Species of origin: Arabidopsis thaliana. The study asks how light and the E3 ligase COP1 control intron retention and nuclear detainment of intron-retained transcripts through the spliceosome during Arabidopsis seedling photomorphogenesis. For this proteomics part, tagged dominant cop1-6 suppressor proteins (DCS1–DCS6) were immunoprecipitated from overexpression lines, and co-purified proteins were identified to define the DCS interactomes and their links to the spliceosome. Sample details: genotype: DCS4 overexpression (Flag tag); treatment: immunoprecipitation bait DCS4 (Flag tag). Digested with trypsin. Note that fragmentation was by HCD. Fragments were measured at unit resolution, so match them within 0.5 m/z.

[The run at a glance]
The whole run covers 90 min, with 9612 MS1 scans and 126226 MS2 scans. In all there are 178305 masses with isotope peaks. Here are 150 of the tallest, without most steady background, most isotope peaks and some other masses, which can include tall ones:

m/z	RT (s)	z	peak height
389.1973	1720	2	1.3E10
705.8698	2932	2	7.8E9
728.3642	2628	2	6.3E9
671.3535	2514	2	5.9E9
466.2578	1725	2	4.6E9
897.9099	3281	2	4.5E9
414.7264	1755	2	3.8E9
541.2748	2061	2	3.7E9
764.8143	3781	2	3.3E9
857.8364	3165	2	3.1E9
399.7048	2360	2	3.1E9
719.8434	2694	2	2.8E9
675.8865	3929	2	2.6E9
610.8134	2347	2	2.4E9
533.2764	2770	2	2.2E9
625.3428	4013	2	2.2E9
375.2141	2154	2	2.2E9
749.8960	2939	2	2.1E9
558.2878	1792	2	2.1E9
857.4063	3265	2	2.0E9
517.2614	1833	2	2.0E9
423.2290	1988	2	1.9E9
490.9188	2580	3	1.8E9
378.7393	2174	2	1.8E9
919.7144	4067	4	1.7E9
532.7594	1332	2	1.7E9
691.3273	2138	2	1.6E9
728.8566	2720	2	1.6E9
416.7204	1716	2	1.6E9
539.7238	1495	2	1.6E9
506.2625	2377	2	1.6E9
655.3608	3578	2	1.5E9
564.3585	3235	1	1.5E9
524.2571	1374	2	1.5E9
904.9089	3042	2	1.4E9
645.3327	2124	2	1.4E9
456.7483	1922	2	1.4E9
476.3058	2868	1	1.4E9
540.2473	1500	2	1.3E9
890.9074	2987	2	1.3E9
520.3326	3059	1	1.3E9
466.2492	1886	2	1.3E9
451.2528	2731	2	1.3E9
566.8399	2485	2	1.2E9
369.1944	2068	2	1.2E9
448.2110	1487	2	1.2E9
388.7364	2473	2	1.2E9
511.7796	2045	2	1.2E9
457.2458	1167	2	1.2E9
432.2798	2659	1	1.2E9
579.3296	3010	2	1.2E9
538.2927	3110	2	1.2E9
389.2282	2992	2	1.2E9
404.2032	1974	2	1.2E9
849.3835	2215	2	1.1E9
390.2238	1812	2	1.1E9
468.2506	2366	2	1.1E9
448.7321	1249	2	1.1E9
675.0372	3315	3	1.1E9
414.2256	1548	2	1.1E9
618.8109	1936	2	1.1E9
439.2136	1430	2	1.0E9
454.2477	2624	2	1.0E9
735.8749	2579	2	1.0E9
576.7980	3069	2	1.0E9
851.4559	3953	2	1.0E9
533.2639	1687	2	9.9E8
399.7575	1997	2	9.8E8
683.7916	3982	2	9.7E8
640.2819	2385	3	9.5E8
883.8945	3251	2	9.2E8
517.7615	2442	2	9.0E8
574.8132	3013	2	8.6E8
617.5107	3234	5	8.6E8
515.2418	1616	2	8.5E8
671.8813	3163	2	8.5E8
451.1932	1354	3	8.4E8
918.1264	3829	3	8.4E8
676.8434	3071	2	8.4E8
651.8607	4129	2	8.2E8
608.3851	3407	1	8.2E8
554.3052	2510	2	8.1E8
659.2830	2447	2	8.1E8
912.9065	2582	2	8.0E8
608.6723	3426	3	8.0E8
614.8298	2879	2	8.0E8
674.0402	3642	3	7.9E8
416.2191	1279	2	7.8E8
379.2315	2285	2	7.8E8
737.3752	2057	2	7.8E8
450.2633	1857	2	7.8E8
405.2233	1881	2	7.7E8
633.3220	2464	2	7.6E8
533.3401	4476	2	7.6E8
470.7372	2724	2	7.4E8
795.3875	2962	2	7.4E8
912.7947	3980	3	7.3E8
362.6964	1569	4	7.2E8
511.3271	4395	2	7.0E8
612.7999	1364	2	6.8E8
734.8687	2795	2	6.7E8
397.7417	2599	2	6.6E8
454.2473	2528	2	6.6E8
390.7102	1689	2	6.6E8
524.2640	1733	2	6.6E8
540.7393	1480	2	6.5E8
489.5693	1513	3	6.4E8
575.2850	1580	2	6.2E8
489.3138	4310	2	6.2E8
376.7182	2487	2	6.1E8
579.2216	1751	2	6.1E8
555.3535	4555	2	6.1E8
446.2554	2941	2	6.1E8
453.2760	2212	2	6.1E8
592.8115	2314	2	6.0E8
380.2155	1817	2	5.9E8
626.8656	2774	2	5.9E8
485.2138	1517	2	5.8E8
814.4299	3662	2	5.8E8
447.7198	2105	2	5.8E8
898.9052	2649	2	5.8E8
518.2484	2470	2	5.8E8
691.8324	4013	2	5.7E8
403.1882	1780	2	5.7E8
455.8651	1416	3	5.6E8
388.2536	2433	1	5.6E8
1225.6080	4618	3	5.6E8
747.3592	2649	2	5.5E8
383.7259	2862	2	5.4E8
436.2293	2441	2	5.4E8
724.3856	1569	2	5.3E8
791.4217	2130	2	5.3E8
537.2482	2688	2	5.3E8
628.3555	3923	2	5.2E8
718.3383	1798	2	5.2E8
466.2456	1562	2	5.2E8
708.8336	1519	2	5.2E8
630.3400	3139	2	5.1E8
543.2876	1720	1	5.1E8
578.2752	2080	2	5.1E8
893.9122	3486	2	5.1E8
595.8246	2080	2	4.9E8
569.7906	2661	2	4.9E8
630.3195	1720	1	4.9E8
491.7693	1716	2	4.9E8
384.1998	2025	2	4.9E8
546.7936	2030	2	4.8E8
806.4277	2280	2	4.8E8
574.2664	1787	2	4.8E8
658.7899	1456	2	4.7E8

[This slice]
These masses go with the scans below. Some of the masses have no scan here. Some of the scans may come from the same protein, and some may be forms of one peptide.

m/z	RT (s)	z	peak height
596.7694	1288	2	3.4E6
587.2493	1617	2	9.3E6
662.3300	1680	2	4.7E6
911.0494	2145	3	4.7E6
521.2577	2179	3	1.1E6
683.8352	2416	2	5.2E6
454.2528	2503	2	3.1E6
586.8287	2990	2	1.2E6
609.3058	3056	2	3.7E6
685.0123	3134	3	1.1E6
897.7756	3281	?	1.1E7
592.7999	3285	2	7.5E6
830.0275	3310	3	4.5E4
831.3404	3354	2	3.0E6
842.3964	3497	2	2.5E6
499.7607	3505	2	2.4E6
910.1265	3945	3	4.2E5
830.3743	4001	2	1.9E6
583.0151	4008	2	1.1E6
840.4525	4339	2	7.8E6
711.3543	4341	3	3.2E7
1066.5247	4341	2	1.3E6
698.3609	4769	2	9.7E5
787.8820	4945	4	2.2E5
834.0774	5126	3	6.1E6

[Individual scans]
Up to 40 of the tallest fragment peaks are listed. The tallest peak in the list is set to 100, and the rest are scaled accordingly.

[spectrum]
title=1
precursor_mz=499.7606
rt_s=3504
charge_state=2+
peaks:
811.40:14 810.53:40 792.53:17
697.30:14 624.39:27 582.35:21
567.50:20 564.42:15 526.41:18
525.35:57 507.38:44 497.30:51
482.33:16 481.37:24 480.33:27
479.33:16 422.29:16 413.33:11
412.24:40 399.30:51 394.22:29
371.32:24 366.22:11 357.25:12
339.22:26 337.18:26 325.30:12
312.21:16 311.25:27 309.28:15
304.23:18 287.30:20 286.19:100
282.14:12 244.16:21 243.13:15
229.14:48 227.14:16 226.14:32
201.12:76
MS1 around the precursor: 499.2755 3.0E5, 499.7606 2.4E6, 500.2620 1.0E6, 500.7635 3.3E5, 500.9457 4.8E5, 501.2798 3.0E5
Fragment ions: [(304.23, "y3+ +DLG"), (244.16, "b3+ +GEG"), (412.24, "b5+ +PA"), (525.35, "b6+ +I"), (582.35, "b7+ +G"), (810.53, "b9+ +ID"), (286.19, "y3-H2O+"), (399.30, "y4-H2O+"), (226.14, "b3-H2O+"), (394.22, "b5-H2O+"), (507.38, "b6-H2O+"), (564.42, "b7-H2O+"), (792.53, "b9-H2O+"), (413.33, "b5+ isotope"), (526.41, "b6+ isotope"), (811.40, "b9+ isotope")]
Suggested sequence: GEGPAIGIDLG - firm, 99%

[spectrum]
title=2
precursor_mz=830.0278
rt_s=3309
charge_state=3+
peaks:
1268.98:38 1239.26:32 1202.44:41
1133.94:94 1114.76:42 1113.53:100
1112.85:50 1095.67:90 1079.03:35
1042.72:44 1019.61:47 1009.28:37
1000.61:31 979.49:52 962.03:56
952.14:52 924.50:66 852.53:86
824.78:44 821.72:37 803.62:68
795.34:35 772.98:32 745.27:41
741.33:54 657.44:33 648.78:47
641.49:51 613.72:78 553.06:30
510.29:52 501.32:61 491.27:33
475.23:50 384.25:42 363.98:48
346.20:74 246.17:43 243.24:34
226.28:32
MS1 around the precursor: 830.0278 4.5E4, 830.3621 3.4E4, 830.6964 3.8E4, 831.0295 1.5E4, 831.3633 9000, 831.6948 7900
Fragment ions: [(1019.61, "y9+"), (510.29, "y9++"), (745.27, "y13++"), (346.20, "b3+ +M[+15.9949]PT"), (475.23, "b4+ +E"), (1113.53, "b9+"), (613.72, "b10++ +L")]
Suggested sequence: M[+15.9949]PTEFFTENLENPTEEEATDK - fair, 75%

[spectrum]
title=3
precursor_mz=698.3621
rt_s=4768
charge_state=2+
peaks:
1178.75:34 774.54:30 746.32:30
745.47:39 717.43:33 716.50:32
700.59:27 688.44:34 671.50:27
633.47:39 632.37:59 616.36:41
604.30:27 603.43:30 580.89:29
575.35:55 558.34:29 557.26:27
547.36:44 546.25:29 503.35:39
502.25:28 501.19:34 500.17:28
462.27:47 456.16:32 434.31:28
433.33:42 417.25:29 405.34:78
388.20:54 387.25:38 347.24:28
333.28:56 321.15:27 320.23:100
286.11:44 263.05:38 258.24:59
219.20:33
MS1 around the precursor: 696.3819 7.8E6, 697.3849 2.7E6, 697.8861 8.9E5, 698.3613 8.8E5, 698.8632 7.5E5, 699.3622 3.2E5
Fragment ions: [(219.20, "y2+ +IS"), (263.05, "b2+ +FD"), (320.23, "b3+ +G"), (433.33, "b4+ +I"), (546.25, "b5+ +L"), (603.43, "b6+ +G"), (716.50, "b7+ +L"), (405.34, "a4+")]
Suggested sequence: FDGILGLGFQEIS - speculative, 30%

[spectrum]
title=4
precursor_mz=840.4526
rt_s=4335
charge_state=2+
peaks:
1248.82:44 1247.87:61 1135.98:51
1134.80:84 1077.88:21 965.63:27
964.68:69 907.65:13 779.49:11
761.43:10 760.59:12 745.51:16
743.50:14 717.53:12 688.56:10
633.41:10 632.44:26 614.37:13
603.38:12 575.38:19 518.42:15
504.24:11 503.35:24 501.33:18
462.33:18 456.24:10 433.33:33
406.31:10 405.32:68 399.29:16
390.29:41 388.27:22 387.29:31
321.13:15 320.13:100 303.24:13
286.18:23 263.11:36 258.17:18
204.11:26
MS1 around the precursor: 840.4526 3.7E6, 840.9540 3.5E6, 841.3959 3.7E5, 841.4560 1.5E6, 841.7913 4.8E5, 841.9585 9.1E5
Fragment ions: [(204.11, "y2+ +GK"), (303.24, "y3+ +V"), (390.29, "y4+ +S"), (503.35, "y5+ +I"), (632.44, "y6+ +E"), (760.59, "y7+ +Q"), (907.65, "y8+ +F"), (964.68, "y9+ +G"), (1077.88, "y10+ +L"), (1134.80, "y11+ +G"), (1247.87, "y12+ +L"), (263.11, "b2+ +FD"), (320.13, "b3+ +G"), (433.33, "b4+ +I"), (603.38, "b6+ +LG"), (286.18, "y3-NH3+"), (614.37, "y6-H2O+"), (743.50, "y7-NH3+"), (405.32, "a4+"), (518.42, "a5+"), (575.38, "a6+"), (688.56, "a7+"), (745.51, "a8+"), (504.24, "y5+ isotope"), (633.41, "y6+ isotope"), (965.63, "y9+ isotope"), (1135.98, "y11+ isotope"), (1248.82, "y12+ isotope")]
Suggested sequence: FDGILGLGFQEISVGK - firm, 99%

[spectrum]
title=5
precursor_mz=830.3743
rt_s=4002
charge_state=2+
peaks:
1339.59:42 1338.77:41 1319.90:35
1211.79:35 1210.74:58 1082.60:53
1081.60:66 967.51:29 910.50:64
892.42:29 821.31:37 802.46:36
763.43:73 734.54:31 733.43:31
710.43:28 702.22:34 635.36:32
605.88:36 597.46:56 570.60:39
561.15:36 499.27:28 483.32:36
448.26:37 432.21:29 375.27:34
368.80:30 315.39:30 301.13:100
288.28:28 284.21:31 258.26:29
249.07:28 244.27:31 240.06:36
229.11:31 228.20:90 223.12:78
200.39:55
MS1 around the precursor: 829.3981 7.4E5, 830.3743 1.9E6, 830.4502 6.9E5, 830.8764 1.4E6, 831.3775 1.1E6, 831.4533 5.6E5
Fragment ions: [(223.12, "y2+ +GF"), (301.13, "b2+ +YH"), (763.43, "b6+"), (910.50, "b7+ +F"), (967.51, "b8+ +G"), (1081.60, "b9+ +N"), (1210.74, "b10+ +E"), (605.88, "b10++"), (1338.77, "b11+ +Q"), (432.21, "y4-H2O+"), (483.32, "b4-H2O+"), (892.42, "b7-H2O+"), (710.43, "b12-H2O++"), (821.31, "precursor-H2O++"), (1082.60, "b9+ isotope"), (1211.79, "b10+ isotope"), (1339.59, "b11+ isotope")]
Suggested sequence: YHTVFDFGNEQVGF - firm, 99%

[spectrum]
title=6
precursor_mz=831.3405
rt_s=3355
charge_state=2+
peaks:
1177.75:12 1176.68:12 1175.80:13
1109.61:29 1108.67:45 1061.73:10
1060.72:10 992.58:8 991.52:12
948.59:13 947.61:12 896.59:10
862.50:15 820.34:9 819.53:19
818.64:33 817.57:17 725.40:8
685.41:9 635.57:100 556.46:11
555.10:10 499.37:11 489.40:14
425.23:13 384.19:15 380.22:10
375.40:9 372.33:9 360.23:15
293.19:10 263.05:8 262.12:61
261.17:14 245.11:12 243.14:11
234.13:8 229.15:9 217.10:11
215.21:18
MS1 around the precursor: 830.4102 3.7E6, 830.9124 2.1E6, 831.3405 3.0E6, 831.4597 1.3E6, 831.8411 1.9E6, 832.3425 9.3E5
Fragment ions: [(384.19, "y3+ +HEV"), (499.37, "y4+ +D"), (1108.67, "y9+"), (262.12, "b2+ +FN"), (425.23, "b3+ +Y"), (229.15, "y2-H2O+"), (245.11, "b2-NH3+"), (234.13, "a2+"), (1109.61, "y9+ isotope")]
Suggested sequence: FNYEPDSYFDHEV - firm, 99%

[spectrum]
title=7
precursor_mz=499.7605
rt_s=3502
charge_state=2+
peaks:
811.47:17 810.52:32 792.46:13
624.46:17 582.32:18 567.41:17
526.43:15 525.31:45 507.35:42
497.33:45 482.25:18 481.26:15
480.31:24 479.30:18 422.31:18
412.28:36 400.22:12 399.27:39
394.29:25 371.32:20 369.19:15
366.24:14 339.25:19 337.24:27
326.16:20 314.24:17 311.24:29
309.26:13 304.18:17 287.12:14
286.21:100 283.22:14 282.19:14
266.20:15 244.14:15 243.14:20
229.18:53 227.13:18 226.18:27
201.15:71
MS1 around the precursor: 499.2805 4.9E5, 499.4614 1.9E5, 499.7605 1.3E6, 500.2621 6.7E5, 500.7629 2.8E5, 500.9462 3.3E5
Same precursor as scan 1 and at about the same time. Recurring here: that scan's b3+, b5+, b6+, b7+, b9+ and y3+.
Fragment ions: [(304.18, "y3+ +DLG"), (244.14, "b3+ +GEG"), (412.28, "b5+ +PA"), (525.31, "b6+ +I"), (582.32, "b7+ +G"), (810.52, "b9+ +ID"), (286.21, "y3-H2O+"), (399.27, "y4-H2O+"), (226.18, "b3-H2O+"), (394.29, "b5-H2O+"), (507.35, "b6-H2O+"), (792.46, "b9-H2O+"), (400.22, "y4-H2O+ isotope"), (526.43, "b6+ isotope"), (811.47, "b9+ isotope")]
Suggested sequence: GEGPAIGIDLG - firm, 99%

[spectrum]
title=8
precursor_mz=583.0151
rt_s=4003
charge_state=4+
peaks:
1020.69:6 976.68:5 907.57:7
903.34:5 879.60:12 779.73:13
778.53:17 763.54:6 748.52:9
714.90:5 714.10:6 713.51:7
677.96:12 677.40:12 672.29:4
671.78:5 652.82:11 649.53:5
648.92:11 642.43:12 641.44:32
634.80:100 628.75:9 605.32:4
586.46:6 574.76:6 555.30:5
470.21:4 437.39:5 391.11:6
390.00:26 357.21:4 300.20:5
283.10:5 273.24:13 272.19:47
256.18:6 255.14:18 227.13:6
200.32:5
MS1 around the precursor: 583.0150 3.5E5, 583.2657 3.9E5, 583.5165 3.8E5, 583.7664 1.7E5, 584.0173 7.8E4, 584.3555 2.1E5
Fragment ions: none
Suggested sequence: no confident match

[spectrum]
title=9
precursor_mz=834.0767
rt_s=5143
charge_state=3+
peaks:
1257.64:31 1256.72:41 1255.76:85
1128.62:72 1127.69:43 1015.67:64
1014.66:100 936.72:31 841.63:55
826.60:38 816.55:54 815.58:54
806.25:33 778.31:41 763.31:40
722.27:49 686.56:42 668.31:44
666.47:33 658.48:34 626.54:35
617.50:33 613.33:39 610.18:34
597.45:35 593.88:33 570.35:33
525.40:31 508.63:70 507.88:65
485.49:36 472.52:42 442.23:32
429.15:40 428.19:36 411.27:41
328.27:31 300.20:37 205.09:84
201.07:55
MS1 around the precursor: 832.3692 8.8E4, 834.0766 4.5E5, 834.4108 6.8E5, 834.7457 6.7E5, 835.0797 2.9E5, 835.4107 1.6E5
Fragment ions: [(205.09, "y2+ +AD"), (686.56, "b6+"), (815.58, "b7+ +E"), (472.52, "b8++ +Q"), (1014.66, "b9+ +A"), (507.88, "b9++"), (1127.69, "b10+ +I"), (1255.76, "b11+ +Q"), (778.31, "b13++ +WL"), (1015.67, "b9+ isotope"), (1256.72, "b11+ isotope")]
Suggested sequence: KIEDSIEQAIQWLEGNQLAEAD - good, 90%

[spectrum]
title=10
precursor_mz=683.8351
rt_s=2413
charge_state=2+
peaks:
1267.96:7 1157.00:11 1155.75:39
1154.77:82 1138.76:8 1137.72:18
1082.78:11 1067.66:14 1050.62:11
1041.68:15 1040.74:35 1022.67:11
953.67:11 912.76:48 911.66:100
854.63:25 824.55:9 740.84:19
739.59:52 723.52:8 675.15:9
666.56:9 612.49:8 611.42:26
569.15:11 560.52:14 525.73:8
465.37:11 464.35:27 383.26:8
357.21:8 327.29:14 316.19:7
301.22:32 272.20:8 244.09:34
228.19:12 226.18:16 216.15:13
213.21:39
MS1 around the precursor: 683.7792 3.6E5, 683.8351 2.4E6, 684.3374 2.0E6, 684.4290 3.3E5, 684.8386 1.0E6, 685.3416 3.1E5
Fragment ions: [(244.09, "y2+ +PK"), (301.22, "y3+ +G"), (464.35, "y4+ +Y"), (611.42, "y5+ +F"), (739.59, "y7+ +GA"), (854.63, "y8+ +D"), (911.66, "y9+ +G"), (1040.74, "y10+ +E"), (1154.77, "y11+ +N"), (1267.96, "y12+ +L"), (213.21, "b2+ +VL"), (327.29, "b3+ +N"), (226.18, "y2-H2O+"), (1022.67, "y10-H2O+"), (1137.72, "y11-NH3+"), (675.15, "precursor-H2O++"), (465.37, "y4+ isotope"), (612.49, "y5+ isotope"), (912.76, "y9+ isotope"), (1041.68, "y10+ isotope"), (1138.76, "y11-NH3+ isotope"), (1155.75, "y11+ isotope")]
Suggested sequence: VLNEGDGAFYGPK - firm, 99%

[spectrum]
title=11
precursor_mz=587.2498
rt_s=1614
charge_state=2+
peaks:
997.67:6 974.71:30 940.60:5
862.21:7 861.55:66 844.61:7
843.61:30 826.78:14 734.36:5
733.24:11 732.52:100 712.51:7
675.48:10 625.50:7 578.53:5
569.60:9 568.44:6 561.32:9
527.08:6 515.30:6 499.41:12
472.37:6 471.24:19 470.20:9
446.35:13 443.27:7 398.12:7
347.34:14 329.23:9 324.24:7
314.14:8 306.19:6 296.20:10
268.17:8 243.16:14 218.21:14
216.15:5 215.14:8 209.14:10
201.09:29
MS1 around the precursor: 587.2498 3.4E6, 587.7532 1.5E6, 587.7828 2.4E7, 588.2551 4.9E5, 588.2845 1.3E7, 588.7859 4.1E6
Fragment ions: [(209.14, "b2+ +HA"), (324.24, "b3+ +D"), (471.24, "b4+ +F"), (568.44, "b5+ +P"), (625.50, "b6+ +G"), (712.51, "b7+ +S"), (940.60, "b9+ +NN"), (997.67, "b10+ +G"), (499.41, "b10++"), (306.19, "b3-H2O+"), (296.20, "a3+"), (443.27, "a4+"), (578.53, "precursor-H2O++"), (472.37, "b4+ isotope")]
Suggested sequence: HADFPGSNNGTG - firm, 99%

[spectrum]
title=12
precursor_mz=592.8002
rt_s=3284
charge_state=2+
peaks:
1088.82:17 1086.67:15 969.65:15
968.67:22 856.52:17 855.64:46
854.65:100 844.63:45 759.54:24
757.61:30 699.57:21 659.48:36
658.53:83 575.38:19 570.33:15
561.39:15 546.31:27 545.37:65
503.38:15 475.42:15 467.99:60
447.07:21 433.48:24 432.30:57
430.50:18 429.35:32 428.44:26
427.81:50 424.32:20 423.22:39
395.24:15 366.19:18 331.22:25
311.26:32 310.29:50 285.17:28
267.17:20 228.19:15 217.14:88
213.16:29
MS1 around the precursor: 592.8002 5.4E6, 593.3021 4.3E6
Fragment ions: [(285.17, "y2+ +EH"), (432.30, "y3+ +F"), (545.37, "y4+ +L"), (658.53, "y5+ +I"), (757.61, "y6+ +V"), (854.65, "y7+ +P"), (427.81, "y7++"), (968.67, "y8+ +N"), (217.14, "b2+ +SE"), (331.22, "b3+ +N"), (428.44, "b4+ +P"), (267.17, "y2-H2O+"), (546.31, "y4+ isotope"), (659.48, "y5+ isotope"), (855.64, "y7+ isotope"), (969.65, "y8+ isotope")]
Suggested sequence: SENPVILFEH - firm, 99%

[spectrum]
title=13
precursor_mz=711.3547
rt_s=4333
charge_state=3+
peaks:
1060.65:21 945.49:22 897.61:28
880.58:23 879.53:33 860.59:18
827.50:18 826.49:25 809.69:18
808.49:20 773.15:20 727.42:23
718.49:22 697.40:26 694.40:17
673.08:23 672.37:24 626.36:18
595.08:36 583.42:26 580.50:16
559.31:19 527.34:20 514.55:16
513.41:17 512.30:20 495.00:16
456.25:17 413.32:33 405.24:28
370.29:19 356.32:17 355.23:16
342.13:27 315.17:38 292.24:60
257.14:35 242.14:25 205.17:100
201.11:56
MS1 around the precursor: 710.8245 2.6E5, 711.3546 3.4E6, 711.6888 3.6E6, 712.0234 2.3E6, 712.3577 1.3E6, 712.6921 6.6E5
Fragment ions: [(205.17, "y2+ +GE"), (292.24, "y3+ +S"), (405.24, "y4+ +L"), (201.11, "b2+ +SI"), (315.17, "b3+ +N"), (527.34, "b5+ +PD"), (727.42, "b7+ +EA"), (826.49, "b8+ +V"), (897.61, "b9+ +A"), (1060.65, "b10+ +Y"), (559.31, "b11++ +G"), (595.08, "b12++ +A"), (879.53, "b9-H2O+"), (880.58, "b9-H2O+ isotope")]
Suggested sequence: SINPDEAVAYGAAVQGAILSGE - good, 90%

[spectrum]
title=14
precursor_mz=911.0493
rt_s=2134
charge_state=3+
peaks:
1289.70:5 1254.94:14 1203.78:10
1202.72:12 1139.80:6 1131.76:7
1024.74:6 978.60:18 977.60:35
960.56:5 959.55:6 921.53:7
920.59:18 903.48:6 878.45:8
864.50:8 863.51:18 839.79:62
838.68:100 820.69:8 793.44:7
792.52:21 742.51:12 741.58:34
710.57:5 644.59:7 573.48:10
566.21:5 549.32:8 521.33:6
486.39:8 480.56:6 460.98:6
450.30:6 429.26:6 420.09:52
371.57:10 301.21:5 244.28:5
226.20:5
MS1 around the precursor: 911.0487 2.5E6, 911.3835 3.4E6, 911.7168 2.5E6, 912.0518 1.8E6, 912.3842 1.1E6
Fragment ions: [(486.39, "y6+"), (573.48, "y7+ +S"), (644.59, "y8+ +A"), (741.58, "y9+ +P"), (371.57, "y9++"), (838.68, "y10+ +P"), (420.09, "y10++"), (1024.74, "y12+ +DA"), (1139.80, "y13+ +D"), (1254.94, "y14+ +D"), (792.52, "b8+"), (863.51, "b9+ +A"), (920.59, "b10+ +G"), (977.60, "b11+ +G"), (1131.76, "b13+ +PG"), (1202.72, "b14+ +A"), (1289.70, "b15+ +S"), (959.55, "b11-H2O+"), (742.51, "y9+ isotope"), (793.44, "b8+ isotope"), (839.79, "y10+ isotope"), (864.50, "b9+ isotope"), (921.53, "b10+ isotope"), (978.60, "b11+ isotope"), (1203.78, "b14+ isotope")]
Suggested sequence: M[+15.9949]YQGAGGE[-18.0106]AGGPGASGMDDDAPPASGGAGPK - fair, 75%

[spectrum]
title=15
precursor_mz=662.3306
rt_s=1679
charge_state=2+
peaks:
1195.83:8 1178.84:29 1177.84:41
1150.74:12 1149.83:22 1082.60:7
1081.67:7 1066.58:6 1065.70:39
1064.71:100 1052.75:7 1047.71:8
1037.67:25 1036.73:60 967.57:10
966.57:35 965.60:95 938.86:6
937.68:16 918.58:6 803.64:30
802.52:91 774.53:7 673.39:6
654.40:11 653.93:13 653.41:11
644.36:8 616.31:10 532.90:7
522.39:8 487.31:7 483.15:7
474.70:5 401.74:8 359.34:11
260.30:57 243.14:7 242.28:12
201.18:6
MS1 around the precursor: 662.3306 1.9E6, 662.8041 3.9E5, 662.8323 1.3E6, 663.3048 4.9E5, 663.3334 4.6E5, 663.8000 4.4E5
Fragment ions: [(260.30, "y2+ +LK"), (359.34, "y3+ +V"), (522.39, "y4+ +Y"), (966.57, "y8+"), (487.31, "b4+"), (616.31, "b5+ +E"), (673.39, "b6+ +G"), (802.52, "b7+ +E"), (401.74, "b7++"), (965.60, "b8+ +Y"), (1064.71, "b9+ +V"), (1177.84, "b10+ +L"), (242.28, "y2-H2O+"), (1047.71, "b9-NH3+"), (774.53, "a7+"), (653.41, "precursor-H2O++"), (803.64, "b7+ isotope"), (967.57, "y8+ isotope"), (1065.70, "b9+ isotope"), (1178.84, "b10+ isotope")]
Suggested sequence: RSNEEGEYVLK - firm, 99%

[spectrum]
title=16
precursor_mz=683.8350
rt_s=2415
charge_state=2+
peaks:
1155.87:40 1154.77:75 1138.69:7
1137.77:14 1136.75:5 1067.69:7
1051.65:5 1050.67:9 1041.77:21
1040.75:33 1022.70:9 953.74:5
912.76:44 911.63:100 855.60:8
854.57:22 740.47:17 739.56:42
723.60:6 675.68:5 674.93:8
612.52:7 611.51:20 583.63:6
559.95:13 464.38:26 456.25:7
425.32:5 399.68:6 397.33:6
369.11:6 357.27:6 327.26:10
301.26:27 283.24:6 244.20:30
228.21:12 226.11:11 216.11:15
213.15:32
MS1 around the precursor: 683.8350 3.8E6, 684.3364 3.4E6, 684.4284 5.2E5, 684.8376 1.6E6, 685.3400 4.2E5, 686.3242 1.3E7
Same precursor as scan 10 and at about the same time. Recurring here: that scan's y3+, y4+, y5+, y7+, y8+, y9+, y10+ and y11+.
Fragment ions: [(244.20, "y2+ +PK"), (301.26, "y3+ +G"), (464.38, "y4+ +Y"), (611.51, "y5+ +F"), (739.56, "y7+ +GA"), (854.57, "y8+ +D"), (911.63, "y9+ +G"), (1040.75, "y10+ +E"), (1154.77, "y11+ +N"), (213.15, "b2+ +VL"), (327.26, "b3+ +N"), (226.11, "y2-H2O+"), (283.24, "y3-H2O+"), (1022.70, "y10-H2O+"), (1136.75, "y11-H2O+"), (1137.77, "y11-NH3+"), (674.93, "precursor-H2O++"), (612.52, "y5+ isotope"), (740.47, "y7+ isotope"), (855.60, "y8+ isotope"), (912.76, "y9+ isotope"), (1041.77, "y10+ isotope"), (1138.69, "y11-NH3+ isotope"), (1155.87, "y11+ isotope")]
Suggested sequence: VLNEGDGAFYGPK - firm, 99%

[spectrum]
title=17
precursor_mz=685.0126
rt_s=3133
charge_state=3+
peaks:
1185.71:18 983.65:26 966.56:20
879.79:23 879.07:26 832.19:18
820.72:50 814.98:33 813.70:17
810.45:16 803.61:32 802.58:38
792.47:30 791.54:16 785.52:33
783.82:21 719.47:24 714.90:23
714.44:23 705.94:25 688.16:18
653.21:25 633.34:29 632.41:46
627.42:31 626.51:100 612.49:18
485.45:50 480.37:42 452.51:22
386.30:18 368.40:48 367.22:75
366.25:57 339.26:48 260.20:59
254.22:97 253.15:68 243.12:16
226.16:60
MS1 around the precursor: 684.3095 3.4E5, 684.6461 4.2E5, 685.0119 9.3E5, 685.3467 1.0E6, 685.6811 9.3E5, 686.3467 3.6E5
Fragment ions: [(260.20, "y2+ +IQ"), (626.51, "y6+"), (386.30, "b3+ +KEQ"), (485.45, "b4+ +V"), (632.41, "b5+ +F"), (719.47, "b6+ +S"), (1185.71, "b10+"), (714.44, "b12++ +NQ"), (791.54, "b14++ +PG"), (832.19, "b15-H2O++"), (243.12, "b4++ or y2-NH3+"), (966.56, "b8-NH3+ or y9-NH3+"), (983.65, "y9+ or b8+"), (627.42, "y6+ isotope")]
Suggested sequence: KEQVFSTYSDNQPGVLIQ - firm, 99%

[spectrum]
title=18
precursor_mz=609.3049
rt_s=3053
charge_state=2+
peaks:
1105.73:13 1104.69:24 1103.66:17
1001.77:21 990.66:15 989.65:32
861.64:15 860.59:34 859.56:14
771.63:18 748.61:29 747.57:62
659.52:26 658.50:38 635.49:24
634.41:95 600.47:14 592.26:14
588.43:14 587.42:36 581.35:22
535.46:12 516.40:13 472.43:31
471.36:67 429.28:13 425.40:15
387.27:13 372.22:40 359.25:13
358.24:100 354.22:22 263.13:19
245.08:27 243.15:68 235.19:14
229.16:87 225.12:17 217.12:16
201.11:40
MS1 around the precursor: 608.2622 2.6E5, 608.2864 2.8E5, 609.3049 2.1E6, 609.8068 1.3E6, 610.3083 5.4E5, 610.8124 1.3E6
Fragment ions: [(243.15, "y2+ +SH"), (372.22, "y3+ +E"), (634.41, "y5+ +YV"), (747.57, "y6+ +I"), (860.59, "y7+ +L"), (989.65, "y8+ +E"), (1104.69, "y9+ +D"), (229.16, "b2+ +LD"), (358.24, "b3+ +E"), (225.12, "y2-H2O+"), (354.22, "y3-H2O+"), (201.11, "a2+"), (471.36, "y4+ or b4+"), (600.47, "precursor-H2O++"), (359.25, "b3+ isotope"), (635.49, "y5+ isotope"), (748.61, "y6+ isotope"), (861.64, "y7+ isotope"), (990.66, "y8+ isotope"), (1105.73, "y9+ isotope")]
Suggested sequence: LDELIYVESH - firm, 99%

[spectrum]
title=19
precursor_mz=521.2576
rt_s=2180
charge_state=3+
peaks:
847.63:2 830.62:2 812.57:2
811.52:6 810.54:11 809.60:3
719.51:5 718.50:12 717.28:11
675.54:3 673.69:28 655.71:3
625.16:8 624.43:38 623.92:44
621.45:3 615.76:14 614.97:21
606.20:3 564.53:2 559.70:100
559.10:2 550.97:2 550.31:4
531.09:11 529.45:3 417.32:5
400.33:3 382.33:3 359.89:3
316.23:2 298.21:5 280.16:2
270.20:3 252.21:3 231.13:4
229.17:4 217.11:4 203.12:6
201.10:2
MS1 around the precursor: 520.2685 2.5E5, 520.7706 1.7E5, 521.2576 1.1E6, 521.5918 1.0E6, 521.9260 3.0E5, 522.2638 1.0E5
Fragment ions: [(417.32, "y3+ +LER"), (621.45, "y5+ +GF"), (718.50, "y6+ +P"), (847.63, "y7+ +E"), (531.09, "y9++ +GR"), (559.70, "y10++ +G"), (623.92, "y11++ +E"), (673.69, "y12++ +V"), (717.28, "y13++ +S"), (217.11, "b2+ +ES"), (316.23, "b3+ +V"), (400.33, "y3-NH3+"), (614.97, "y11-H2O++"), (298.21, "b3-H2O+"), (719.51, "y6+ isotope")]
Suggested sequence: ESVEGGREPGFLER - firm, 99%

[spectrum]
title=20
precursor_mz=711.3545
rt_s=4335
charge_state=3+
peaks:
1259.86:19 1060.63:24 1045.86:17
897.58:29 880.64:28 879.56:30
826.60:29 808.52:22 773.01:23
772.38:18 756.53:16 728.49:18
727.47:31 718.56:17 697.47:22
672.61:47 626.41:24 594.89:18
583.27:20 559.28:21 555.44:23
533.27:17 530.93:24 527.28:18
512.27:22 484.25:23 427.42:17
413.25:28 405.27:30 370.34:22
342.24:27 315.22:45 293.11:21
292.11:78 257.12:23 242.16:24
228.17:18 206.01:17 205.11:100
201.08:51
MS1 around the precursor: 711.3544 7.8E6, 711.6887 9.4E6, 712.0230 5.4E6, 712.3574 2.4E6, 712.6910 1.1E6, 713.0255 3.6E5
The same precursor as scan 13 and at about the same time. Shared peaks include scan 13's b8+, b9+, b10+, b11++, b12++, y2+, y3+ and y4+.
Fragment ions: [(205.11, "y2+ +GE"), (292.11, "y3+ +S"), (405.27, "y4+ +L"), (201.08, "b2+ +SI"), (315.22, "b3+ +N"), (527.28, "b5+ +PD"), (727.47, "b7+ +EA"), (826.60, "b8+ +V"), (897.58, "b9+ +A"), (1060.63, "b10+ +Y"), (530.93, "b10++"), (559.28, "b11++ +G"), (594.89, "b12++ +A"), (1259.86, "b13+ +A"), (772.38, "b16++ +VQG"), (756.53, "y8-H2O+"), (879.56, "b9-H2O+"), (728.49, "b7+ isotope")]
Suggested sequence: SINPDEAVAYGAAVQGAILSGE - firm, 99%

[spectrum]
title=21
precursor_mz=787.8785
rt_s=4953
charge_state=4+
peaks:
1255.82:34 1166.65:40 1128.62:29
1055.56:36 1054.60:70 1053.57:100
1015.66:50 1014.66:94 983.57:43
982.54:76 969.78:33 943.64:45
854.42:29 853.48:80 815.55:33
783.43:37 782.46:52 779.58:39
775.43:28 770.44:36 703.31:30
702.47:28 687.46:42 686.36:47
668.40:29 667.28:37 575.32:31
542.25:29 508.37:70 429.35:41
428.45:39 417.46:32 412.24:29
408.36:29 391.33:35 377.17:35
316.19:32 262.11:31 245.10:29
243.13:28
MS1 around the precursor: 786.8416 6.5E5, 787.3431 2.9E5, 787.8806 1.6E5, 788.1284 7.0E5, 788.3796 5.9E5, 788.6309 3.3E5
Compared with scan 9, the neutral mass is about 648.28 Da heavier. Shared peaks include scan 9's b6+, b7+, b9+ and b11+. Shifted by that mass: that scan's y2+ to 853.48 (y7+ here).
Fragment ions: [(391.33, "y3+ +EDK"), (667.28, "y5+ +EF"), (782.46, "y6+ +D"), (853.48, "y7+ +A"), (982.54, "y8+ +E"), (1053.57, "y9+ +A"), (1166.65, "y10+ +L"), (686.36, "b6+"), (815.55, "b7+ +E"), (408.36, "b7++"), (943.64, "b8+ +Q"), (1014.66, "b9+ +A"), (1255.82, "b11+ +IQ"), (983.57, "y8+ isotope"), (1015.66, "b9+ isotope"), (1054.60, "y9+ isotope")]
Suggested sequence: KIEDSIEQAIQWLEGNQLAEADEFEDK - firm, 99%

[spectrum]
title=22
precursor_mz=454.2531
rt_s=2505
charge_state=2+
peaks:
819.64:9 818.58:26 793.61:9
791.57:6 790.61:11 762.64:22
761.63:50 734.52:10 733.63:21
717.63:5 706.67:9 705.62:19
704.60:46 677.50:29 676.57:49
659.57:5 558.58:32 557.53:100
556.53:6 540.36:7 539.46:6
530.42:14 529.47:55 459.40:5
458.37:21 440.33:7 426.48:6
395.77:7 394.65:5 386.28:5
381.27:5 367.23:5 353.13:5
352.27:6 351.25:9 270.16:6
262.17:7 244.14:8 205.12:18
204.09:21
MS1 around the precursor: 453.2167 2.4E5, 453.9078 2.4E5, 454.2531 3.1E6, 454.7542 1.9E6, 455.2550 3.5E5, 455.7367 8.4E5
Fragment ions: [(204.09, "y3+ +GGA"), (351.25, "y4+ +F"), (458.37, "b4+"), (557.53, "b5+ +V"), (704.60, "b6+ +F"), (761.63, "b7+ +G"), (818.58, "b8+ +G"), (440.33, "b4-H2O+"), (539.46, "b5-H2O+"), (540.36, "b5-NH3+"), (790.61, "a8+"), (733.63, "a7+ or y8-H2O+"), (459.40, "b4+ isotope"), (558.58, "b5+ isotope"), (705.62, "b6+ isotope"), (762.64, "b7+ isotope"), (819.64, "b8+ isotope")]
Suggested sequence: RLTSVFGGA - firm, 99%

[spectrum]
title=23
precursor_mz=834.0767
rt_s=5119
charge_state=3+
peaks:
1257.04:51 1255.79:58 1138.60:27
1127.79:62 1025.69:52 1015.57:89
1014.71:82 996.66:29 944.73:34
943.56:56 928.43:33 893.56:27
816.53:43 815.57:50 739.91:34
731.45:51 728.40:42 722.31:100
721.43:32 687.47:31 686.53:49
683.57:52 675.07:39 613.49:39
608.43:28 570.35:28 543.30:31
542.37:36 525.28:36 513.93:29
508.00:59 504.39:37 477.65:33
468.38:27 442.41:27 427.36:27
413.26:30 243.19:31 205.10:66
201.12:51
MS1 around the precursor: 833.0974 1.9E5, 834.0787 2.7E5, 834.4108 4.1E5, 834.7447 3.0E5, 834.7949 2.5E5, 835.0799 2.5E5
Same precursor as scan 9 and at about the same time. Shared peaks include that scan's b6+, b7+, b9+, b9++, b10+, b11+ and y2+.
Fragment ions: [(205.10, "y2+ +AD"), (686.53, "b6+"), (815.57, "b7+ +E"), (943.56, "b8+ +Q"), (1014.71, "b9+ +A"), (508.00, "b9++"), (1127.79, "b10+ +I"), (1255.79, "b11+ +Q"), (721.43, "b12++ +W"), (928.43, "b16++"), (468.38, "b4-H2O+"), (996.66, "b9-H2O+"), (944.73, "b8+ isotope")]
Suggested sequence: KIEDSIEQAIQWLEGNQLAEAD - good, 90%

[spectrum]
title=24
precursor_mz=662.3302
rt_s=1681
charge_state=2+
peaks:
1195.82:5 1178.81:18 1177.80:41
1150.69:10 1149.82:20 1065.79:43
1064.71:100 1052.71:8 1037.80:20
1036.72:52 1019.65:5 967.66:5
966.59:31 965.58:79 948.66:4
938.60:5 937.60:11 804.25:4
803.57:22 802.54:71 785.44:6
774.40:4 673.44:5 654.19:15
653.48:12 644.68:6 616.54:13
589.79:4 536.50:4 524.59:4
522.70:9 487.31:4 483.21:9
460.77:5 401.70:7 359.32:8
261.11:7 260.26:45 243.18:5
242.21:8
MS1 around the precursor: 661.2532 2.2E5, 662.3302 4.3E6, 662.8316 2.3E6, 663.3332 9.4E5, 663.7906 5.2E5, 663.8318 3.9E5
The same precursor as scan 15 and at about the same time. The peaks in common include scan 15's b6+, b7+, b8+, b9+, b10+, y2+, y3+ and y4+.
Fragment ions: [(260.26, "y2+ +LK"), (359.32, "y3+ +V"), (522.70, "y4+ +Y"), (487.31, "b4+"), (616.54, "b5+ +E"), (673.44, "b6+ +G"), (802.54, "b7+ +E"), (965.58, "b8+ +Y"), (1064.71, "b9+ +V"), (1177.80, "b10+ +L"), (242.21, "y2-H2O+"), (785.44, "b7-NH3+"), (937.60, "a8+"), (1149.82, "y10-H2O+ or a10+"), (653.48, "precursor-H2O++"), (803.57, "b7+ isotope"), (1065.79, "b9+ isotope"), (1178.81, "b10+ isotope")]
Suggested sequence: RSNEEGEYVLK - firm, 99%

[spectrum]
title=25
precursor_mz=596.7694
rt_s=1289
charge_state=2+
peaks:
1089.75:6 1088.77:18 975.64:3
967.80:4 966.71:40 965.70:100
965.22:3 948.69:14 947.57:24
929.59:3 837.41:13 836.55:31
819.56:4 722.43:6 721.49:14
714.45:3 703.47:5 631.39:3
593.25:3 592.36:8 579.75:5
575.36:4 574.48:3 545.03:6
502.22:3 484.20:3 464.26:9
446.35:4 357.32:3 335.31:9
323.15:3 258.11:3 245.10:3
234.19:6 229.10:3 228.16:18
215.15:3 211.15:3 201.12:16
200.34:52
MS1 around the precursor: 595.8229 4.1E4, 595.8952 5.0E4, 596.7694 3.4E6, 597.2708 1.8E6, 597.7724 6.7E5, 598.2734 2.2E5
Fragment ions: [(234.19, "y2+ +SK"), (335.31, "y3+ +T"), (464.26, "y4+ +E"), (592.36, "y5+ +Q"), (721.49, "y6+ +E"), (836.55, "y7+ +D"), (965.70, "y8+ +E"), (228.16, "b2+ +NI"), (357.32, "b3+ +E"), (446.35, "y4-H2O+"), (574.48, "y5-H2O+"), (575.36, "y5-NH3+"), (703.47, "y6-H2O+"), (819.56, "y7-NH3+"), (947.57, "y8-H2O+"), (211.15, "b2-NH3+"), (200.34, "a2+"), (593.25, "y5+ isotope"), (722.43, "y6+ isotope"), (837.41, "y7+ isotope"), (948.69, "y8-H2O+ isotope"), (966.71, "y8+ isotope")]
Suggested sequence: NIEDEQETSK - firm, 99%

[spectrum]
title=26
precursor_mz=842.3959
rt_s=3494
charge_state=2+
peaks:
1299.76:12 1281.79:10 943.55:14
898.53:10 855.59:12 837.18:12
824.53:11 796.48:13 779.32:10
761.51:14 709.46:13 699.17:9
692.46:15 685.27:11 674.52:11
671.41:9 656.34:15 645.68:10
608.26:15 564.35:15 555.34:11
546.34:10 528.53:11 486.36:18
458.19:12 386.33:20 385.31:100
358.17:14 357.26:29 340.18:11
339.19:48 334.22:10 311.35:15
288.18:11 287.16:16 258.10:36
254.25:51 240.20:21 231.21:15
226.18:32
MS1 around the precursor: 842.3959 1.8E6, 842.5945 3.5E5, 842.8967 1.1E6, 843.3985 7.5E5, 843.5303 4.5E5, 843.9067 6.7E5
Fragment ions: [(231.21, "y2+ +VL"), (385.31, "y4+ +PG"), (258.10, "b2+ +EQ"), (357.26, "b3+ +V"), (692.46, "b6+ +FST"), (855.59, "b7+ +Y"), (1299.76, "b11+"), (240.20, "b2-H2O+"), (339.19, "b3-H2O+"), (486.36, "b4-H2O+"), (674.52, "b6-H2O+"), (386.33, "y4+ isotope")]
Suggested sequence: EQVFSTYSDNQPGVL - firm, 99%

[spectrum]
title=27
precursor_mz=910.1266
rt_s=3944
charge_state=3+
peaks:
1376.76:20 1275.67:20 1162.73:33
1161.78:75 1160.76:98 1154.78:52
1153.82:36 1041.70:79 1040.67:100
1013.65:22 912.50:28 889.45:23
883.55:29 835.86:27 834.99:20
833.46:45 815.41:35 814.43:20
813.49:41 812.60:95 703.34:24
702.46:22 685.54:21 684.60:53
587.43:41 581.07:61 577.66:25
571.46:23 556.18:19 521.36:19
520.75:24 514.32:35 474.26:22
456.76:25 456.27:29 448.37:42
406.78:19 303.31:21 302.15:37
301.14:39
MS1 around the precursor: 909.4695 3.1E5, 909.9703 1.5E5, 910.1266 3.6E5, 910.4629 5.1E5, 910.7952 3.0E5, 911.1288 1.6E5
Fragment ions: [(474.26, "y4+"), (587.43, "y5+ +L"), (702.46, "y6+ +D"), (833.46, "y7+ +M"), (1160.76, "y10+ +PTE"), (581.07, "y10++"), (1275.67, "y11+ +D"), (1376.76, "y12+ +T"), (514.32, "b4+"), (571.46, "b5+ +G"), (684.60, "b6+ +I"), (812.60, "b7+ +Q"), (406.78, "b7++"), (1040.67, "b9+ +VE"), (520.75, "b9++"), (1153.82, "b10+ +L"), (577.66, "b10++"), (456.27, "b8++ or y4-H2O+"), (685.54, "b6+ isotope"), (813.49, "b7+ isotope"), (1041.70, "b9+ isotope"), (1161.78, "y10+ isotope")]
Suggested sequence: RELDGIQVELQATDPTEMDLDVLK - firm, 99%

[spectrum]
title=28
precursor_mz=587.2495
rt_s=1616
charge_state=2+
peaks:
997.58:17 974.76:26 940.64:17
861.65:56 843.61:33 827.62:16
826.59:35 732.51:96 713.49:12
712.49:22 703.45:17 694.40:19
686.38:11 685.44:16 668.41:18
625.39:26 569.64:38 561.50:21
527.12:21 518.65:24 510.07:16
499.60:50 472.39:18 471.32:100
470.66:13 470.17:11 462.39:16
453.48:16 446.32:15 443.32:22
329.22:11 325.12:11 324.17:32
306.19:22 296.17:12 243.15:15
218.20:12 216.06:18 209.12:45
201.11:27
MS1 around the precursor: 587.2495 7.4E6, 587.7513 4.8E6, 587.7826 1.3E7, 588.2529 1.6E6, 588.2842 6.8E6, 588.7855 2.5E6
Same precursor as scan 11 and at about the same time. Shared peaks include that scan's b2+, b3+, b4+, b6+, b7+, b9+, b10+ and b10++.
Fragment ions: [(462.39, "y5+"), (703.45, "y8+ +PGS"), (209.12, "b2+ +HA"), (324.17, "b3+ +D"), (471.32, "b4+ +F"), (625.39, "b6+ +PG"), (712.49, "b7+ +S"), (826.59, "b8+ +N"), (940.64, "b9+ +N"), (997.58, "b10+ +G"), (499.60, "b10++"), (685.44, "y8-H2O+"), (306.19, "b3-H2O+"), (453.48, "b4-H2O+"), (694.40, "b7-H2O+"), (296.17, "a3+"), (443.32, "a4+"), (472.39, "b4+ isotope"), (713.49, "b7+ isotope"), (827.62, "b8+ isotope")]
Suggested sequence: HADFPGSNNGTG - firm, 99%

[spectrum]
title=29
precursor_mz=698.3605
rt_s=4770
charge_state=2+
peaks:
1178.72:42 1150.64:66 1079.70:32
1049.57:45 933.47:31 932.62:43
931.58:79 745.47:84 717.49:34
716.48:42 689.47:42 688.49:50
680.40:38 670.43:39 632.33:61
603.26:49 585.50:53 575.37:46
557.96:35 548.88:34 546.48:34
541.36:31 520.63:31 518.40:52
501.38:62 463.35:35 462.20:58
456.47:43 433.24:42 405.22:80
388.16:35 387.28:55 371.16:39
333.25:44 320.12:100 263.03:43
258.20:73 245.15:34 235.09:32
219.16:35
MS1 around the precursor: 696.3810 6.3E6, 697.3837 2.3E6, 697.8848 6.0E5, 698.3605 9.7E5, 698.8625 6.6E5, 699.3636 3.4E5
Relative to scan 4, the neutral mass is about 284.18 Da lighter. Shared peaks include that scan's b2+, b3+, b4+ and b6+. Moved by the same mass: that scan's y5+ to 219.16 (y2+ here), y9+ to 680.40 (y6+ here).
Fragment ions: [(219.16, "y2+ +IS"), (680.40, "y6+"), (263.03, "b2+ +FD"), (320.12, "b3+ +G"), (433.24, "b4+ +I"), (603.26, "b6+ +LG"), (716.48, "b7+ +L"), (235.09, "a2+"), (405.22, "a4+")]
Suggested sequence: FDGILGLGFQEIS - good, 95%

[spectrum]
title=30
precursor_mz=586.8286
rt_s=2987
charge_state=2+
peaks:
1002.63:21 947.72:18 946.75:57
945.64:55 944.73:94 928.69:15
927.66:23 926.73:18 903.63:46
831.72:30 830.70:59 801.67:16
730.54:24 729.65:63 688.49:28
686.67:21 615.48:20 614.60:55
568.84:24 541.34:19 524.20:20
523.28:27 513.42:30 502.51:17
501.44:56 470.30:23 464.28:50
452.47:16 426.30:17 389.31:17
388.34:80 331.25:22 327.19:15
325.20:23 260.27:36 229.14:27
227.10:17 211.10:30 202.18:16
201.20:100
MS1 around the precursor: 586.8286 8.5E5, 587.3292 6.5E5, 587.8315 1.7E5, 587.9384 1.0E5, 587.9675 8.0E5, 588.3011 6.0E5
Fragment ions: [(260.27, "y2+ +IK"), (331.25, "y3+ +A"), (388.34, "y4+ +G"), (501.44, "y5+ +I"), (614.60, "y6+ +L"), (729.65, "y7+ +D"), (830.70, "y8+ +T"), (944.73, "y9+ +N"), (229.14, "b2+ +EV"), (927.66, "y9-NH3+"), (211.10, "b2-H2O+"), (325.20, "b3-H2O+"), (426.30, "b4-H2O+"), (541.34, "b5-H2O+"), (201.20, "a2+"), (389.31, "y4+ isotope"), (502.51, "y5+ isotope"), (615.48, "y6+ isotope"), (730.54, "y7+ isotope"), (831.72, "y8+ isotope"), (928.69, "y9-NH3+ isotope"), (945.64, "y9+ isotope")]
Suggested sequence: EVNTDLIGAIK - firm, 99%

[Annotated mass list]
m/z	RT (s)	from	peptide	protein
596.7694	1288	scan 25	NIEDEQETSK	ndhS
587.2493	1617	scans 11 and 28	HADFPGSNNGTG	At1g32060
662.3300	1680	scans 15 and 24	RSNEEGEYVLK	STN7
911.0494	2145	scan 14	M[+15.9949]YQGAGGE[-18.0106]AGGPGASGMDDDAPPASGGAGPK (uncertain)	HSP70-1, if the peptide is right
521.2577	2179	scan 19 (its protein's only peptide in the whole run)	ESVEGGREPGFLER	ATNPC1-2 (rests on one peptide)
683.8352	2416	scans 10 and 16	VLNEGDGAFYGPK	THRRS
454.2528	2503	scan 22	RLTSVFGGA	At1g32060
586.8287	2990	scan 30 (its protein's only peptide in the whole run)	EVNTDLIGAIK	hypothetical protein (A0A7G2FN69) (rests on one peptide)
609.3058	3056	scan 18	LDELIYVESH	At1g32060
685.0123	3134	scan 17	KEQVFSTYSDNQPGVLIQ	HSP70-1 (or a close relative)
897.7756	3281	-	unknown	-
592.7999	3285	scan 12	SENPVILFEH	PDH-E1 BETA (or a close relative)
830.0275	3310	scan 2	M[+15.9949]PTEFFTENLENPTEEEATDK (uncertain)	UBP8, if the peptide is right
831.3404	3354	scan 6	FNYEPDSYFDHEV	At1g32060
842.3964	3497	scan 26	EQVFSTYSDNQPGVL	HSP70-1 (or a close relative)
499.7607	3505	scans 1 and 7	GEGPAIGIDLG	HSP70-1 (or a close relative)
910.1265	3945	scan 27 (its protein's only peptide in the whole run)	RELDGIQVELQATDPTEMDLDVLK	ADF4 (rests on one peptide)
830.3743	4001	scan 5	YHTVFDFGNEQVGF	APA1 (or a close relative)
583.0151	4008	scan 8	unknown	-
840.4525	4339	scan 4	FDGILGLGFQEISVGK	APA1
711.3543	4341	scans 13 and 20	SINPDEAVAYGAAVQGAILSGE	HSP70-1
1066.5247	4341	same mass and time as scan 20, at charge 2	SINPDEAVAYGAAVQGAILSGE	HSP70-1
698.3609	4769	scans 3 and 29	FDGILGLGFQEIS	APA1
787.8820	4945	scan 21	KIEDSIEQAIQWLEGNQLAEADEFEDK	HSP70-1
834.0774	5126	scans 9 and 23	KIEDSIEQAIQWLEGNQLAEAD	HSP70-1

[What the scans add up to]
- Scans 1, 7, 9, 13, 17, 20, 21, 23 and 26: 6 peptides of Heat shock 70 kDa protein 1 (HSP70-1, P22953). These scans cover residues 5-15, 368-389, 430-447 and 575-601 of its 651 residues. 3 of the peptides could also come from a close relative. Scan 14 may belong here too.
- Scans 4, 5 and 29: 3 peptides of Aspartic proteinase A1 (APA1, O65390). These scans cover residues 186-201 and 489-502 of its 506 residues. 1 of the peptides could also come from a close relative. Scan 3 may belong here too.
- Scans 6, 11, 18, 22 and 28: 4 peptides of Phosphoribulokinase, chloroplastic (At1g32060, P25697). These scans cover residues 69-77, 302-314, 326-335 and 354-365 of its 395 residues.